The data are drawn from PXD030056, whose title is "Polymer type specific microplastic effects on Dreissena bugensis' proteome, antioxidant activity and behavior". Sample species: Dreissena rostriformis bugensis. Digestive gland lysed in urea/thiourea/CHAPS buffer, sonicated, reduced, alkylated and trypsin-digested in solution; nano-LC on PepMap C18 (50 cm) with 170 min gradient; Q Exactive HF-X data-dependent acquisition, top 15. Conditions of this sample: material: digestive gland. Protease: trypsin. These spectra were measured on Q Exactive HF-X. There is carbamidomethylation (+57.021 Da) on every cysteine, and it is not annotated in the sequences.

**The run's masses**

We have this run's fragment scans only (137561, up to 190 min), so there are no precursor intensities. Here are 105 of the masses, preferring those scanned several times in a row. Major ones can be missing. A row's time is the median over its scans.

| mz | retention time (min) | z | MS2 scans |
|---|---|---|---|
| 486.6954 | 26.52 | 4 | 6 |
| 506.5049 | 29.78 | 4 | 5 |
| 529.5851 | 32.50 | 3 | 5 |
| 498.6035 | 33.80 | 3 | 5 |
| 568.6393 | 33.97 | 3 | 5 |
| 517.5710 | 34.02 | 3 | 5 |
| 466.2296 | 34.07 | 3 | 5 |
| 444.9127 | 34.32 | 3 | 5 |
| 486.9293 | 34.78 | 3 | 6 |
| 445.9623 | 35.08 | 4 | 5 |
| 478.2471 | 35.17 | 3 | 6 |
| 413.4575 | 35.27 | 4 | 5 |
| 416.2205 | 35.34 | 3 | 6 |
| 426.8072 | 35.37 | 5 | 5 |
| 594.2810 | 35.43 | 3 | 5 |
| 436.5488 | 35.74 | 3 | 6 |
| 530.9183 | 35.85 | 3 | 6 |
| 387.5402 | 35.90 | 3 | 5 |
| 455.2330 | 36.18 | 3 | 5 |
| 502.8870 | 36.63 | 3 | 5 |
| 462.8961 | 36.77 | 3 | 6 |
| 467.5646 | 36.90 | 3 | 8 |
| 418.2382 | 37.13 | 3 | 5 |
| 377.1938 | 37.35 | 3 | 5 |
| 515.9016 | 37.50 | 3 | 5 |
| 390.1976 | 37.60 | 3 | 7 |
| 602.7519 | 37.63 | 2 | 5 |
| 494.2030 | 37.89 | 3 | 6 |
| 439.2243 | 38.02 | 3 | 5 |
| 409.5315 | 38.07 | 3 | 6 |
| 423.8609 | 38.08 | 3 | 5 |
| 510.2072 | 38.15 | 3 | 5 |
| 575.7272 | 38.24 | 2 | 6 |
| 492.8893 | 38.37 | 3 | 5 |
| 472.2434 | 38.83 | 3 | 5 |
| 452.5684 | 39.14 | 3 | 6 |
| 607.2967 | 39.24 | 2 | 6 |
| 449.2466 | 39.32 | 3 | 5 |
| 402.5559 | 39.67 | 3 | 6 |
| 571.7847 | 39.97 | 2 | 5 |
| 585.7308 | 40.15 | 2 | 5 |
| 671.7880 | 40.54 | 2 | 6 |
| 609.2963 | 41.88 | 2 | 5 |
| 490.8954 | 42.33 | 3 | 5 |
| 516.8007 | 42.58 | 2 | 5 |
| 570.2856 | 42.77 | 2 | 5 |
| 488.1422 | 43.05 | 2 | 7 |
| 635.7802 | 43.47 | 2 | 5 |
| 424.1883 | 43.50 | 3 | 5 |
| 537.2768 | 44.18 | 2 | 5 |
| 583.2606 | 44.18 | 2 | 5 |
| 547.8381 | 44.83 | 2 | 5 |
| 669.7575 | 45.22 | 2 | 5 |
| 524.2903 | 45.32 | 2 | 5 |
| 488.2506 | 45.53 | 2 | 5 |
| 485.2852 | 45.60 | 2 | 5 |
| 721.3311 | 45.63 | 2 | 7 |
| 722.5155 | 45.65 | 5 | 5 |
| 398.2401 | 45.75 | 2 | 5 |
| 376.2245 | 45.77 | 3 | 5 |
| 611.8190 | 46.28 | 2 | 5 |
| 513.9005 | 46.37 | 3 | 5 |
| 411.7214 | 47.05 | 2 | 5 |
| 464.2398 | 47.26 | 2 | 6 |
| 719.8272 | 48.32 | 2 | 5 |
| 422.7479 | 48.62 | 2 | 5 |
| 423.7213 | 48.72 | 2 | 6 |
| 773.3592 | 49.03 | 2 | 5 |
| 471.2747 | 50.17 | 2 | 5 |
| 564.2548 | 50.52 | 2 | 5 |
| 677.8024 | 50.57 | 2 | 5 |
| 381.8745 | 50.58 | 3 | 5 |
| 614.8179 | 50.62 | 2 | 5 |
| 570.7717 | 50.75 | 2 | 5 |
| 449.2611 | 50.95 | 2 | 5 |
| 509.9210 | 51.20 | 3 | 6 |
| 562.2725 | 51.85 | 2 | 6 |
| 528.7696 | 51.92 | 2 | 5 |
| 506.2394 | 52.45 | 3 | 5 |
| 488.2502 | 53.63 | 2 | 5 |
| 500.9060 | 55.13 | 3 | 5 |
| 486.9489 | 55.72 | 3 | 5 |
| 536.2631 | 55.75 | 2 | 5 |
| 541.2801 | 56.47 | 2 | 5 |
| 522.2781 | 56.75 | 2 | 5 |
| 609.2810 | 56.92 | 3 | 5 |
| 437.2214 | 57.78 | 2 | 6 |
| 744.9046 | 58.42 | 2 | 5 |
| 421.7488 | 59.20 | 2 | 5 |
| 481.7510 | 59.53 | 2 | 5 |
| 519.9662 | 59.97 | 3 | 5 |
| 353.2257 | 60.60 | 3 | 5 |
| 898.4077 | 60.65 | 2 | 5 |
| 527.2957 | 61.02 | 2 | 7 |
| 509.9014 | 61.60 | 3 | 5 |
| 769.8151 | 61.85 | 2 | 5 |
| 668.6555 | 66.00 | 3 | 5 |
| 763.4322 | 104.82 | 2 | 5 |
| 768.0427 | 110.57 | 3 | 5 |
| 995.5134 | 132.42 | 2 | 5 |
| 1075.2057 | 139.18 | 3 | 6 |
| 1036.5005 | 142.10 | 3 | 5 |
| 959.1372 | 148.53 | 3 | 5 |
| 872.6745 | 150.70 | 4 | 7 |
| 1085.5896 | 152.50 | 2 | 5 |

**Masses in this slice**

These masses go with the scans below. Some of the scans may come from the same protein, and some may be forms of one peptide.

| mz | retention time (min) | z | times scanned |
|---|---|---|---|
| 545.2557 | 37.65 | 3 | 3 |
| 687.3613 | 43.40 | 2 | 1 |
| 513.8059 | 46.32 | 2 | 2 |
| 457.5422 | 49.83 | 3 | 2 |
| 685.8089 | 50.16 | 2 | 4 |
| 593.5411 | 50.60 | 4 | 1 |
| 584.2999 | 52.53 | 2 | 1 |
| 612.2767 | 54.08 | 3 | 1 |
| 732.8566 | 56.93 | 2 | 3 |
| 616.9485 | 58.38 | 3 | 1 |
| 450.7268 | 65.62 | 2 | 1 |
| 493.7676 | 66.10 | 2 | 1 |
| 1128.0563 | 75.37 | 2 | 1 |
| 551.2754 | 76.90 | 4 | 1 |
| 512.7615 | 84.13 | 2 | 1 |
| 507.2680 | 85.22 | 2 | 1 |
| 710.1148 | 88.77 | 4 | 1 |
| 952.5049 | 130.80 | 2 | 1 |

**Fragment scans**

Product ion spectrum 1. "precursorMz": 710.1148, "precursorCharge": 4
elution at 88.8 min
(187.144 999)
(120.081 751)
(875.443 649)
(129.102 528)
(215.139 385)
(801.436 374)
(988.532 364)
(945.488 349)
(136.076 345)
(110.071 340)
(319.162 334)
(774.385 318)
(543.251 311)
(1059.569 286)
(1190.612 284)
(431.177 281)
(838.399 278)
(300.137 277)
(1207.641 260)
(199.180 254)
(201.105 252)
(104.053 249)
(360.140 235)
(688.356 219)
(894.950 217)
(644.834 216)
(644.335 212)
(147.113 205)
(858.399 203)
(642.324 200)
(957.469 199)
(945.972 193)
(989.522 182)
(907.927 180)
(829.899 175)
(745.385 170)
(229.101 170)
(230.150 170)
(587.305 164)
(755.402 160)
Candidate: TITKDELFTIEDSHPQVQIVSHN(deam)GK 95%
Source protein: Fascin (DPMN_023724, A0A9D4LMM8, Dreissena polymorpha)
Annotated peaks: 147.113 y1; 319.162 y3; 543.251 y5; 642.324 y6; 755.402 y7; 1207.641 y11; 838.399 y15²⁺; 894.950 y16²⁺; 215.139 b2; 688.356 b6; 801.436 b7; 129.102 y1-H2O; 1190.612 y11-NH3; 829.899 y15-NH3²⁺; 187.144 a2; 230.150 internal TK; 110.071 imm H; 120.081 imm F

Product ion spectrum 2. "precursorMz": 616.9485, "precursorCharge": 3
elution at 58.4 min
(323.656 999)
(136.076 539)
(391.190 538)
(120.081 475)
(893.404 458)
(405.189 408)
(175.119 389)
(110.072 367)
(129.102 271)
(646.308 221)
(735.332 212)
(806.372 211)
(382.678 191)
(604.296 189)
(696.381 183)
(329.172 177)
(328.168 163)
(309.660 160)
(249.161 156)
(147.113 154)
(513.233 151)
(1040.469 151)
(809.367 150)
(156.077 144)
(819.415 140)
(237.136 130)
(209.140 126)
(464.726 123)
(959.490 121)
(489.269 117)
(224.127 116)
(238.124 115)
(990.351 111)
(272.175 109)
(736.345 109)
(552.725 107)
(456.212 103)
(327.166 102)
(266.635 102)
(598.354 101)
Candidate: unassigned

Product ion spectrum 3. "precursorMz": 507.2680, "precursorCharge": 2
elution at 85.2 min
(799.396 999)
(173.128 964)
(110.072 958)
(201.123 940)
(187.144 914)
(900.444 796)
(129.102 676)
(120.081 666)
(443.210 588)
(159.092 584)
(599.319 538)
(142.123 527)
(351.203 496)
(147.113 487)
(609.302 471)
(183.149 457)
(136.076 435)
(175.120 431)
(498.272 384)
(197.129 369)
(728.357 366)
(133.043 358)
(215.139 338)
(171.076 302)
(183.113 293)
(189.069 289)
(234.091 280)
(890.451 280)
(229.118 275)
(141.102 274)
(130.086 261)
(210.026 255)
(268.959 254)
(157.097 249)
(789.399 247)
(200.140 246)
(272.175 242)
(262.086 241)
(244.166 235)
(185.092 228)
Candidate: LTAETFGFK 99%
Source protein: Fascin (DPMN_023724, A0A9D4LMM8, Dreissena polymorpha)
Annotated peaks: 147.113 y1; 351.203 y3; 498.272 y4; 599.319 y5; 728.357 y6; 799.396 y7; 900.444 y8; 215.139 b2; 129.102 y1-H2O; 130.086 y1-NH3; 197.129 b2-H2O; 187.144 a2; 120.081 imm F

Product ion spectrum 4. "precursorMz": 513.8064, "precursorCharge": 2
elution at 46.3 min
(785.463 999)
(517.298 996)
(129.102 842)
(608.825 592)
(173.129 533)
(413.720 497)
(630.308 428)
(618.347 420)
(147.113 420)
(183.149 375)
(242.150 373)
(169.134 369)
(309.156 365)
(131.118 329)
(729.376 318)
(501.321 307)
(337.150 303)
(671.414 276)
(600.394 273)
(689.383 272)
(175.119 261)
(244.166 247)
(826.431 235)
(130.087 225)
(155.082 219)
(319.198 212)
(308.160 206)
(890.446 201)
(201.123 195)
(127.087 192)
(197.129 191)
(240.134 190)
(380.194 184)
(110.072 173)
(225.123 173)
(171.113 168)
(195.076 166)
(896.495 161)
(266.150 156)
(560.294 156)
Candidate: LQNAVVVQR 99%
Source protein: Uncharacterized protein (DPMN_011343, A0A9D4S2E2, Dreissena polymorpha)
Annotated peaks: 175.119 y1; 501.321 y4; 600.394 y5; 671.414 y6; 785.463 y7; 242.150 b2; 896.495 y8-NH3; 225.123 b2-NH3

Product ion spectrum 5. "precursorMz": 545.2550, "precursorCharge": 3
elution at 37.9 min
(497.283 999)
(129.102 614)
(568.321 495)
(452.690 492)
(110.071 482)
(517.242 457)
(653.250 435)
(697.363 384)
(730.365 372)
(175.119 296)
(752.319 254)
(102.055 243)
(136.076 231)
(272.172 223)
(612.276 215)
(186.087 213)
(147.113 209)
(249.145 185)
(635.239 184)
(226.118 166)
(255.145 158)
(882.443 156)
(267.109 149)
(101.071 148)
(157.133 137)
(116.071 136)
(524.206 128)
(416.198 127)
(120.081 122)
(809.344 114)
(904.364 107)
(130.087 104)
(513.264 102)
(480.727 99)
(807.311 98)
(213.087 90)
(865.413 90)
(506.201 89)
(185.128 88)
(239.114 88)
Candidate: EHGAEEVGQEAPQPR 99%
Source protein: Uncharacterized protein (DPMN_011343, A0A9D4S2E2, Dreissena polymorpha)
Annotated peaks: 175.119 y1; 272.172 y2; 497.283 y4; 249.145 y4²⁺; 568.321 y5; 697.363 y6; 882.443 y8; 267.109 b2; 524.206 b5; 653.250 b6; 752.319 b7; 809.344 b8; 255.145 y2-NH3; 865.413 y8-NH3; 506.201 b5-H2O; 635.239 b6-H2O; 102.055 a1; 239.114 a2; 186.087 internal GQ; 226.118 internal PQ; 101.071 imm Q; 110.071 imm H

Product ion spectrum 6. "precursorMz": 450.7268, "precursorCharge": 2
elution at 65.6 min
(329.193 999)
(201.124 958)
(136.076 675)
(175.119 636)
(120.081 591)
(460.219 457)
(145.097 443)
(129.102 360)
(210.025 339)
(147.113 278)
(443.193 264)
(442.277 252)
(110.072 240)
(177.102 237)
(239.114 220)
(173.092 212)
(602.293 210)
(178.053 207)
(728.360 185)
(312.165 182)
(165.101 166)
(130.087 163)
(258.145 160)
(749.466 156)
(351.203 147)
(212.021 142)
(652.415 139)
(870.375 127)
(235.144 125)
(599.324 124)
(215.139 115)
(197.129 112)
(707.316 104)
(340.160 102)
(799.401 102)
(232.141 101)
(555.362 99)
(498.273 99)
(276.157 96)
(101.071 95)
Relative to scan 3, this peptide measures about 113.08 Da lighter. The peaks in common include scan 3's y1, y3, y4, y5, y6 and y7.
Candidate: TAETFGFK 99%
Source protein: Fascin (DPMN_023724, A0A9D4LMM8, Dreissena polymorpha)
Annotated peaks: 147.113 y1; 351.203 y3; 498.273 y4; 599.324 y5; 728.360 y6; 799.401 y7; 173.092 b2; 129.102 y1-H2O; 130.087 y1-NH3; 145.097 a2; 120.081 imm F

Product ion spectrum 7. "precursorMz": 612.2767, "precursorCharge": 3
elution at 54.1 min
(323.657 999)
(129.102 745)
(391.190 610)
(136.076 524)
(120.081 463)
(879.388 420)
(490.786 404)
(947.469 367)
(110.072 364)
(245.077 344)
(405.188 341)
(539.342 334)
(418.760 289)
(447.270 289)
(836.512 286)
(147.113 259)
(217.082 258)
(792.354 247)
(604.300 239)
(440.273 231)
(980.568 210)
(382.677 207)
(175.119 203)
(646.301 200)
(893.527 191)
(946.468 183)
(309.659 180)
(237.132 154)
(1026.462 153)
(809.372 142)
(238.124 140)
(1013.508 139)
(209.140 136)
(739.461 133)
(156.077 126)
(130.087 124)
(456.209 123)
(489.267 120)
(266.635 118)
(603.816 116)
Candidate: HVTHGNYFSGMDDQVK 99%
Source protein: Fascin (DPMN_023724, A0A9D4LMM8, Dreissena polymorpha)
Annotated peaks: 147.113 y1; 489.267 y4; 604.300 y5; 792.354 y7; 879.388 y8; 1026.462 y9; 237.132 b2; 238.124 b4²⁺; 266.635 b5²⁺; 646.301 b6; 323.657 b6²⁺; 809.372 b7; 405.188 b7²⁺; 129.102 y1-H2O; 130.087 y1-NH3; 209.140 a2; 110.072 imm H; 120.081 imm F; 136.076 imm Y

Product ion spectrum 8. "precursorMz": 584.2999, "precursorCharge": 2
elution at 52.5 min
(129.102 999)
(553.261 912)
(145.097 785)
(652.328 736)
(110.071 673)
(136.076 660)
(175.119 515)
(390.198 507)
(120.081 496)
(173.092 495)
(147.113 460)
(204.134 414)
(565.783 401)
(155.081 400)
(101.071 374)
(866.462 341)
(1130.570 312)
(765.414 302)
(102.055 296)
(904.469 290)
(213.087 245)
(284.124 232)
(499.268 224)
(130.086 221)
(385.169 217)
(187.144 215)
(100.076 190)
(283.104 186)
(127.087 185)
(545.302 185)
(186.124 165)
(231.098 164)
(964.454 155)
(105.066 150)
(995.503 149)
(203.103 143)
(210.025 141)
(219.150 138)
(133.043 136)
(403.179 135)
Candidate: ATETIVYGEGK 99%
Source protein: VWFA domain-containing protein (DPMN_063639, A0A9D4CBY1, Dreissena polymorpha)
Annotated peaks: 147.113 y1; 204.134 y2; 390.198 y4; 553.261 y5; 652.328 y6; 765.414 y7; 866.462 y8; 995.503 y9; 173.092 b2; 403.179 b4; 964.454 b9; 129.102 y1-H2O; 130.086 y1-NH3; 186.124 y2-H2O; 155.081 b2-H2O; 284.124 b3-H2O; 385.169 b4-H2O; 145.097 a2; 203.103 internal TE-CO; 213.087 internal TE-H2O; 231.098 internal TE; 102.055 imm E; 136.076 imm Y

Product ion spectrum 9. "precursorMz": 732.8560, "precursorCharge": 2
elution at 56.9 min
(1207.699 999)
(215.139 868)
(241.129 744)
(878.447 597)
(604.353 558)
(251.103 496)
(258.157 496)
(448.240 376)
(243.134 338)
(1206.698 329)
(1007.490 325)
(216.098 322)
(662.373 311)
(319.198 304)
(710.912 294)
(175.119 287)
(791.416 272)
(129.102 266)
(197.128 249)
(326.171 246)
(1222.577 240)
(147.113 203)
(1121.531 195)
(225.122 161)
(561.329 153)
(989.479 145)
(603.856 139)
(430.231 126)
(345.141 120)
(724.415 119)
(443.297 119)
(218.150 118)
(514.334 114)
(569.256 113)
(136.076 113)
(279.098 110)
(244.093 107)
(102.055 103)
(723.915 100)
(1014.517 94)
Candidate: ELTNESETIETAK 99%
Source protein: Uncharacterized protein (DPMN_011343, A0A9D4S2E2, Dreissena polymorpha)
Annotated peaks: 147.113 y1; 218.150 y2; 319.198 y3; 448.240 y4; 561.329 y5; 662.373 y6; 791.416 y7; 878.447 y8; 1007.490 y9; 1121.531 y10; 1222.577 y11; 243.134 b2; 129.102 y1-H2O; 430.231 y4-H2O; 989.479 y9-H2O; 225.122 b2-H2O; 326.171 b3-H2O; 569.256 b5-H2O; 102.055 a1; 215.139 a2; 216.098 internal TN; 244.093 internal NE; 345.141 internal TNE

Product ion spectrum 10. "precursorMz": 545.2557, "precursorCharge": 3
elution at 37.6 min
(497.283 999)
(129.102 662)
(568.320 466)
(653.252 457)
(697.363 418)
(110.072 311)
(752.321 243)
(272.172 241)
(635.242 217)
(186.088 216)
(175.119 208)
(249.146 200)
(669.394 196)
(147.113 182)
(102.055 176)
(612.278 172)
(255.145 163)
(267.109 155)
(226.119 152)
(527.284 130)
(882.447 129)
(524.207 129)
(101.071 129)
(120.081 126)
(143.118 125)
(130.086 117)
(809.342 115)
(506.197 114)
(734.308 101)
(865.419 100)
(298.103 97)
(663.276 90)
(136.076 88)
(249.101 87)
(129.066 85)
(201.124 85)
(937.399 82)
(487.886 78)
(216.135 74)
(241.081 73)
The same precursor as scan 5 and at about the same time. Shared peaks include scan 5's b8, y1, y2, y4, y4²⁺, y5, y6 and y8.
Candidate: EHGAEEVGQEAPQPR 99%
Source protein: Uncharacterized protein (DPMN_011343, A0A9D4S2E2, Dreissena polymorpha)
Annotated peaks: 175.119 y1; 272.172 y2; 497.283 y4; 249.146 y4²⁺; 568.320 y5; 697.363 y6; 882.447 y8; 267.109 b2; 524.207 b5; 653.252 b6; 752.321 b7; 809.342 b8; 937.399 b9; 255.145 y2-NH3; 865.419 y8-NH3; 249.101 b2-H2O; 506.197 b5-H2O; 635.242 b6-H2O; 734.308 b7-H2O; 102.055 a1; 129.066 internal GA; 186.088 internal GQ; 226.119 internal PQ; 101.071 imm Q; 110.072 imm H

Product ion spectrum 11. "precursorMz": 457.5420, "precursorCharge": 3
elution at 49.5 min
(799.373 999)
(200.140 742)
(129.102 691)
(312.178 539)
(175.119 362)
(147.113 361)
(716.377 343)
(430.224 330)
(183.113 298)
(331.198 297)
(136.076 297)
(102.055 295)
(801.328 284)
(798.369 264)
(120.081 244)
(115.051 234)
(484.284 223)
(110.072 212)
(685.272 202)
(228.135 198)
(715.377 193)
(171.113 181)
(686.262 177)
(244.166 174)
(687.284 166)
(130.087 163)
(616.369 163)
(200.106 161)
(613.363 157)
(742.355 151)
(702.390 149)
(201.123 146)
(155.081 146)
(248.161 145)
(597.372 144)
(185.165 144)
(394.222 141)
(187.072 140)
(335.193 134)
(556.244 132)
Candidate: GGEVNLNMEDHR 99%
Source protein: Uncharacterized protein (DPMN_011343, A0A9D4S2E2, Dreissena polymorpha)
Annotated peaks: 175.119 y1; 312.178 y2; 556.244 y4; 687.284 y5; 801.328 y6; 115.051 b2; 102.055 imm E; 110.072 imm H

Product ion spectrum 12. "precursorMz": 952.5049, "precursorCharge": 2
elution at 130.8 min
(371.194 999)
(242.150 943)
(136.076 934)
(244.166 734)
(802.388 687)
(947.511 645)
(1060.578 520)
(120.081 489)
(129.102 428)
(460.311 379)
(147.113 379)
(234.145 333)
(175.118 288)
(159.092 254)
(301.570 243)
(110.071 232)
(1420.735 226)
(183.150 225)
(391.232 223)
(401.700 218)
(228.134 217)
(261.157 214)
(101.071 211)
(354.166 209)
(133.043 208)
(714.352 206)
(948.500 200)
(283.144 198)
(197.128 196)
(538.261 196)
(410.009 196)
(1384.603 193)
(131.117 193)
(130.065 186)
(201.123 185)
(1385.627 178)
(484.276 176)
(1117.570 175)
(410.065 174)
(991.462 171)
Candidate: LQELCTVLGEDSVLLSK 98%
Source protein: Uncharacterized protein (DPMN_004772, A0A9D4MP36, Dreissena polymorpha)
Annotated peaks: 147.113 y1; 234.145 y2; 460.311 y4; 947.511 y9; 1060.578 y10; 1420.735 y13; 242.150 b2; 371.194 b3; 484.276 b4; 129.102 y1-H2O; 354.166 b3-NH3; 101.071 imm Q; 133.043 imm C(cam)

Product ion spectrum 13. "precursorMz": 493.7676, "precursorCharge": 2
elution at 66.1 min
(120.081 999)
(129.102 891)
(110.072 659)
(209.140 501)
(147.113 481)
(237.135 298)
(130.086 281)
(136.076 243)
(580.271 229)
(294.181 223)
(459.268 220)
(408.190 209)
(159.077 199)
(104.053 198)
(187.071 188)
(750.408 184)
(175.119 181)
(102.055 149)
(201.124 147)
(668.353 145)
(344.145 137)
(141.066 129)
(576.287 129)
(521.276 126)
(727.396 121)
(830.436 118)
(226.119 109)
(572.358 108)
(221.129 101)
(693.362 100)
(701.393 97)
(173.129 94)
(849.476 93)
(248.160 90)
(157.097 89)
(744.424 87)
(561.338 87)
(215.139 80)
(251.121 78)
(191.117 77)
Candidate: HVVEDLFK 99%
Source protein: Uncharacterized protein (DPMN_011343, A0A9D4S2E2, Dreissena polymorpha)
Annotated peaks: 147.113 y1; 294.181 y2; 750.408 y6; 849.476 y7; 237.135 b2; 580.271 b5; 693.362 b6; 129.102 y1-H2O; 130.086 y1-NH3; 209.140 a2; 344.145 internal VED; 102.055 imm E; 110.072 imm H; 120.081 imm F

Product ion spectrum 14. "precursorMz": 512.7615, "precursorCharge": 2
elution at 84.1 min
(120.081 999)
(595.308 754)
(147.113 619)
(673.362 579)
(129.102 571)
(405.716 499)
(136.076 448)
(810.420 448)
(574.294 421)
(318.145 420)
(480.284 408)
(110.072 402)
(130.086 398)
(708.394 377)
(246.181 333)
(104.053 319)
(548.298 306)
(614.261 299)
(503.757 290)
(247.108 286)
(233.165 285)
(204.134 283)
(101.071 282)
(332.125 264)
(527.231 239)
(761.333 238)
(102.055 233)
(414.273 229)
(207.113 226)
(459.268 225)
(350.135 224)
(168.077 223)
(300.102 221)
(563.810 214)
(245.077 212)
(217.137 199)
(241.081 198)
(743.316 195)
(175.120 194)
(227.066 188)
Candidate: QGMIDSFVK 99%
Source protein: Uncharacterized protein (DPMN_011343, A0A9D4S2E2, Dreissena polymorpha)
Annotated peaks: 147.113 y1; 246.181 y2; 480.284 y4; 595.308 y5; 708.394 y6; 129.102 y1-H2O; 130.086 y1-NH3; 168.077 b2-H2O; 300.102 b3-NH3; 527.231 b5-H2O; 614.261 b6-H2O; 761.333 b7-H2O; 101.071 a1; 503.757 parent-H2O²⁺; 332.125 internal DSF-H2O; 350.135 internal DSF; 104.053 imm M; 120.081 imm F

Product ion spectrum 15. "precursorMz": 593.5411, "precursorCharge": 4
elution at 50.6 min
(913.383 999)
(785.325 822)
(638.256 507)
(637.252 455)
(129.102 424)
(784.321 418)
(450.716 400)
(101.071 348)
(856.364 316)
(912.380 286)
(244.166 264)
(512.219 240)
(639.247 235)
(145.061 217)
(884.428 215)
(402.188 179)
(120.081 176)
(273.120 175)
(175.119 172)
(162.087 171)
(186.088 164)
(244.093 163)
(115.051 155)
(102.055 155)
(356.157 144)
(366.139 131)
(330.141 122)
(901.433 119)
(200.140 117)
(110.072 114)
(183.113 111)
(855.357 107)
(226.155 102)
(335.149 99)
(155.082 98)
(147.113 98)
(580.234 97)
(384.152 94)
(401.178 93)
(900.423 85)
Candidate: GGEVNLNMEDHRQEQYVKPK 90%
Source protein: Uncharacterized protein (DPMN_011343, A0A9D4S2E2, Dreissena polymorpha)
Annotated peaks: 147.113 y1; 244.166 y2; 901.433 y14²⁺; 115.051 b2; 244.093 b3; 129.102 y1-H2O; 226.155 y2-H2O; 101.071 imm Q; 102.055 imm E; 110.072 imm H

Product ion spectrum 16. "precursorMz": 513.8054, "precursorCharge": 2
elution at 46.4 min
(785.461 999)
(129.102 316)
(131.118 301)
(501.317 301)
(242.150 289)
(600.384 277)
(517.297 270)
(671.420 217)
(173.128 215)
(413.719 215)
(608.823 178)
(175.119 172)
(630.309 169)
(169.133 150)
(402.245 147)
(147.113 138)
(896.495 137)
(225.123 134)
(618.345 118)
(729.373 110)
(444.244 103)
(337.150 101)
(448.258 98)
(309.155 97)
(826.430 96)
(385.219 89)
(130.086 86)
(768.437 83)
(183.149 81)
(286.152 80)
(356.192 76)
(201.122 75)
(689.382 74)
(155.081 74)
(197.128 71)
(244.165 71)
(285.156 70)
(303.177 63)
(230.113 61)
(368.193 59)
Same precursor as scan 4 and at about the same time. Recurring here: scan 4's b2, y1, y4, y5, y6 and y7.
Candidate: LQNAVVVQR 99%
Source protein: Uncharacterized protein (DPMN_011343, A0A9D4S2E2, Dreissena polymorpha)
Annotated peaks: 175.119 y1; 303.177 y2; 402.245 y3; 501.317 y4; 600.384 y5; 671.420 y6; 785.461 y7; 242.150 b2; 356.192 b3; 286.152 y2-NH3; 385.219 y3-NH3; 768.437 y7-NH3; 896.495 y8-NH3; 225.123 b2-NH3; 285.156 internal NAV

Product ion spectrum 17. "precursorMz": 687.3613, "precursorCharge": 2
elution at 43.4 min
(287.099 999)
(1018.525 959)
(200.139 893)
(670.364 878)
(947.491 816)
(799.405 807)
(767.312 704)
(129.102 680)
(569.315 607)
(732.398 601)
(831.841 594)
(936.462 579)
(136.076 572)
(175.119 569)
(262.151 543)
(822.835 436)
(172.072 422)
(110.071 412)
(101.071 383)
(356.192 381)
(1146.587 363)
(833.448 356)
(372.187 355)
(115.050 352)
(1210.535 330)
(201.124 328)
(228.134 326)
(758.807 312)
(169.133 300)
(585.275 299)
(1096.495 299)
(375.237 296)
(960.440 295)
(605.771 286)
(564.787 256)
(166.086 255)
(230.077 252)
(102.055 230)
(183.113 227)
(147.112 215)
Candidate: NLQANTGTVQATR 99%
Source protein: Fascin (DPMN_023724, A0A9D4LMM8, Dreissena polymorpha)
Annotated peaks: 175.119 y1; 732.398 y7; 833.448 y8; 947.491 y9; 1018.525 y10; 1146.587 y11; 228.134 b2; 356.192 b3; 564.787 y11-H2O²⁺; 200.139 a2; 101.071 imm Q

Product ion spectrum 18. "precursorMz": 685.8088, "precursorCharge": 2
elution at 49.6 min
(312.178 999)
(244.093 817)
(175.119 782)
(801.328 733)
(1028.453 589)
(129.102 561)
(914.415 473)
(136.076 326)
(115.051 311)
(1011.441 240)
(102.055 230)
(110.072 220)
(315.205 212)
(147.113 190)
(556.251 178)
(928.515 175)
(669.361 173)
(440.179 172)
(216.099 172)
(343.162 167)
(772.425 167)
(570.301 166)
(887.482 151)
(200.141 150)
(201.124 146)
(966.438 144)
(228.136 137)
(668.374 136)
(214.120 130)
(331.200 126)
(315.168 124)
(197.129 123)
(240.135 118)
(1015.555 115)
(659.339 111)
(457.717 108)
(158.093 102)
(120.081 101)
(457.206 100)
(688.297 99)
Same neutral mass as scan 11, in a different charge state and at about the same time. Recurring here: scan 11's b2, y1, y2, y4 and y6.
Candidate: GGEVNLNMEDHR 99%
Source protein: Uncharacterized protein (DPMN_011343, A0A9D4S2E2, Dreissena polymorpha)
Annotated peaks: 175.119 y1; 312.178 y2; 556.251 y4; 801.328 y6; 914.415 y7; 457.717 y7²⁺; 1028.453 y8; 115.051 b2; 244.093 b3; 343.162 b4; 457.206 b5; 158.093 y1-NH3; 1011.441 y8-NH3; 440.179 b5-NH3; 216.099 a3; 315.168 a4; 200.141 internal NL-CO; 214.120 internal VN; 228.136 internal NL; 102.055 imm E; 110.072 imm H

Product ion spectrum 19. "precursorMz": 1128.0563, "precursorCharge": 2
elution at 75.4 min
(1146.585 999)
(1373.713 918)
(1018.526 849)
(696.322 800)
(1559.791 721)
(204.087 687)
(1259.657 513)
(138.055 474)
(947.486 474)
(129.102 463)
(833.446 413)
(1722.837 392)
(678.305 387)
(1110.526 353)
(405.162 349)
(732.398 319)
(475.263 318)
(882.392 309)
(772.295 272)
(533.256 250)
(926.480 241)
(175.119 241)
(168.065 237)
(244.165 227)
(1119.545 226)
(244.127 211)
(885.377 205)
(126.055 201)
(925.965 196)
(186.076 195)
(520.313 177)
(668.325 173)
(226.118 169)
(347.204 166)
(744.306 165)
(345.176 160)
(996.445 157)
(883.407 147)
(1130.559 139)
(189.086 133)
Relative to scan 17, the neutral mass is about 881.39 Da heavier. Shared peaks include that scan's y1, y7, y8, y9, y10 and y11.
Candidate: TSTDKYWNLQANTGTVQATR 99%
Source protein: Fascin (DPMN_023724, A0A9D4LMM8, Dreissena polymorpha)
Annotated peaks: 175.119 y1; 347.204 y3; 475.263 y4; 732.398 y7; 833.446 y8; 947.486 y9; 1018.526 y10; 1146.585 y11; 1259.657 y12; 1373.713 y13; 1559.791 y14; 1722.837 y15; 925.965 y16²⁺; 189.086 b2; 405.162 b4; 533.256 b5; 696.322 b6; 882.392 b7; 996.445 b8; 678.305 b6-H2O; 668.325 a6; 1119.545 parent-NH3²⁺; 244.127 internal DK; 345.176 internal TDK

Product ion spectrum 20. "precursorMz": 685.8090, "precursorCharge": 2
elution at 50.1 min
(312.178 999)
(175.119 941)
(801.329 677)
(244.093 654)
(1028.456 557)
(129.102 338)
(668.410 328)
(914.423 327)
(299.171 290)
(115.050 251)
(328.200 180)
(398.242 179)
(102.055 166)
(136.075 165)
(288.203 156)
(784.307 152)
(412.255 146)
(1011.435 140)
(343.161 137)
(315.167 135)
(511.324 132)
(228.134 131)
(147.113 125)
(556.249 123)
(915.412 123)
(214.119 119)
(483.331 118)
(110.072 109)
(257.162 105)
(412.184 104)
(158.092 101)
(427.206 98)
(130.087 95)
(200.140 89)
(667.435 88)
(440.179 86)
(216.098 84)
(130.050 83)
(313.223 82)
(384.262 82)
The same precursor as scan 18. Recurring here: that scan's b3, b4, y1, y2, y4, y6, y7 and y8.
Candidate: GGEVNLNMEDHR 99%
Source protein: Uncharacterized protein (DPMN_011343, A0A9D4S2E2, Dreissena polymorpha)
Annotated peaks: 175.119 y1; 312.178 y2; 427.206 y3; 556.249 y4; 801.329 y6; 914.423 y7; 1028.456 y8; 115.050 b2; 244.093 b3; 343.161 b4; 158.092 y1-NH3; 784.307 y6-NH3; 1011.435 y8-NH3; 440.179 b5-NH3; 216.098 a3; 315.167 a4; 200.140 internal NL-CO; 214.119 internal VN; 228.134 internal NL; 102.055 imm E; 110.072 imm H

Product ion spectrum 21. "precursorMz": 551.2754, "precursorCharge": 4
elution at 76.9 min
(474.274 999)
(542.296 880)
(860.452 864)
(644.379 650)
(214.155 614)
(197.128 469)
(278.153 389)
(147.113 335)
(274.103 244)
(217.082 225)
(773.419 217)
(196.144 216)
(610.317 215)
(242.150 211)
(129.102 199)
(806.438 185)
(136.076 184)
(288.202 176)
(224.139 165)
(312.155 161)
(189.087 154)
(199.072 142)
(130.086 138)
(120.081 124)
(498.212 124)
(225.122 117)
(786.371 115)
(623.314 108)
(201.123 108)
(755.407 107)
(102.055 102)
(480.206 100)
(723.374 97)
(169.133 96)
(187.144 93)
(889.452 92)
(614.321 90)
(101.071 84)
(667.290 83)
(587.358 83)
Candidate: no peptide assigned
Some peaks fit a peptide that may have been co-isolated: QLSEGLPVMK (2+), giving 147.113 y1; 242.150 b2; 278.153 y2; 474.274 y4; 587.358 y5; 644.379 y6; 773.419 y7; 860.452 y8

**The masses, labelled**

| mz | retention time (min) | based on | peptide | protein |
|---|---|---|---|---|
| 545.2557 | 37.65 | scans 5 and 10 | EHGAEEVGQEAPQPR | Uncharacterized protein (A0A9D4S2E2) |
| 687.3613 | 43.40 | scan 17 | NLQANTGTVQATR | Fascin (A0A9D4LMM8) |
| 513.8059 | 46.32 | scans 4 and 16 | LQNAVVVQR | Uncharacterized protein (A0A9D4S2E2) |
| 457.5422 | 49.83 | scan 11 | GGEVNLNMEDHR | Uncharacterized protein (A0A9D4S2E2) |
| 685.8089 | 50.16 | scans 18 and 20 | GGEVNLNMEDHR | Uncharacterized protein (A0A9D4S2E2) |
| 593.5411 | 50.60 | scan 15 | GGEVNLNMEDHRQEQYVKPK | Uncharacterized protein (A0A9D4S2E2) |
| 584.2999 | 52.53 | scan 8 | ATETIVYGEGK | VWFA domain-containing protein (A0A9D4CBY1) |
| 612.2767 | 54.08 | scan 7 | HVTHGNYFSGMDDQVK | Fascin (A0A9D4LMM8) |
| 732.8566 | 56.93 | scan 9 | ELTNESETIETAK | Uncharacterized protein (A0A9D4S2E2) |
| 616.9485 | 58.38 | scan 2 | not assigned | - |
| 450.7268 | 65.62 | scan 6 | TAETFGFK | Fascin (A0A9D4LMM8) |
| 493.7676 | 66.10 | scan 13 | HVVEDLFK | Uncharacterized protein (A0A9D4S2E2) |
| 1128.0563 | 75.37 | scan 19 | TSTDKYWNLQANTGTVQATR | Fascin (A0A9D4LMM8) |
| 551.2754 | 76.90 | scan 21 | not assigned | - |
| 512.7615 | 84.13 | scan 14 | QGMIDSFVK | Uncharacterized protein (A0A9D4S2E2) |
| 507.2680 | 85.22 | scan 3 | LTAETFGFK | Fascin (A0A9D4LMM8) |
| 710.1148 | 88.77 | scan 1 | TITKDELFTIEDSHPQVQIVSHN(deam)GK | Fascin (A0A9D4LMM8) |
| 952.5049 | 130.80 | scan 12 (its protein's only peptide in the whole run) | LQELCTVLGEDSVLLSK | Uncharacterized protein (A0A9D4MP36) (rests on one peptide) |

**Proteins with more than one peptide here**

- Scans 1, 3, 6, 7, 17 and 19: 6 peptides of Fascin (DPMN_023724, A0A9D4LMM8, Dreissena polymorpha). These scans cover residues 28-36, 106-121, 245-269 and 309-328 of its 494 residues.
- Scans 4, 5, 9, 10, 11, 13, 14, 15, 16, 18 and 20: 7 peptides of Uncharacterized protein (DPMN_011343, A0A9D4S2E2, Dreissena polymorpha). These scans cover residues 5-13, 160-167, 171-185, 268-287 and 385-406 of its 408 residues.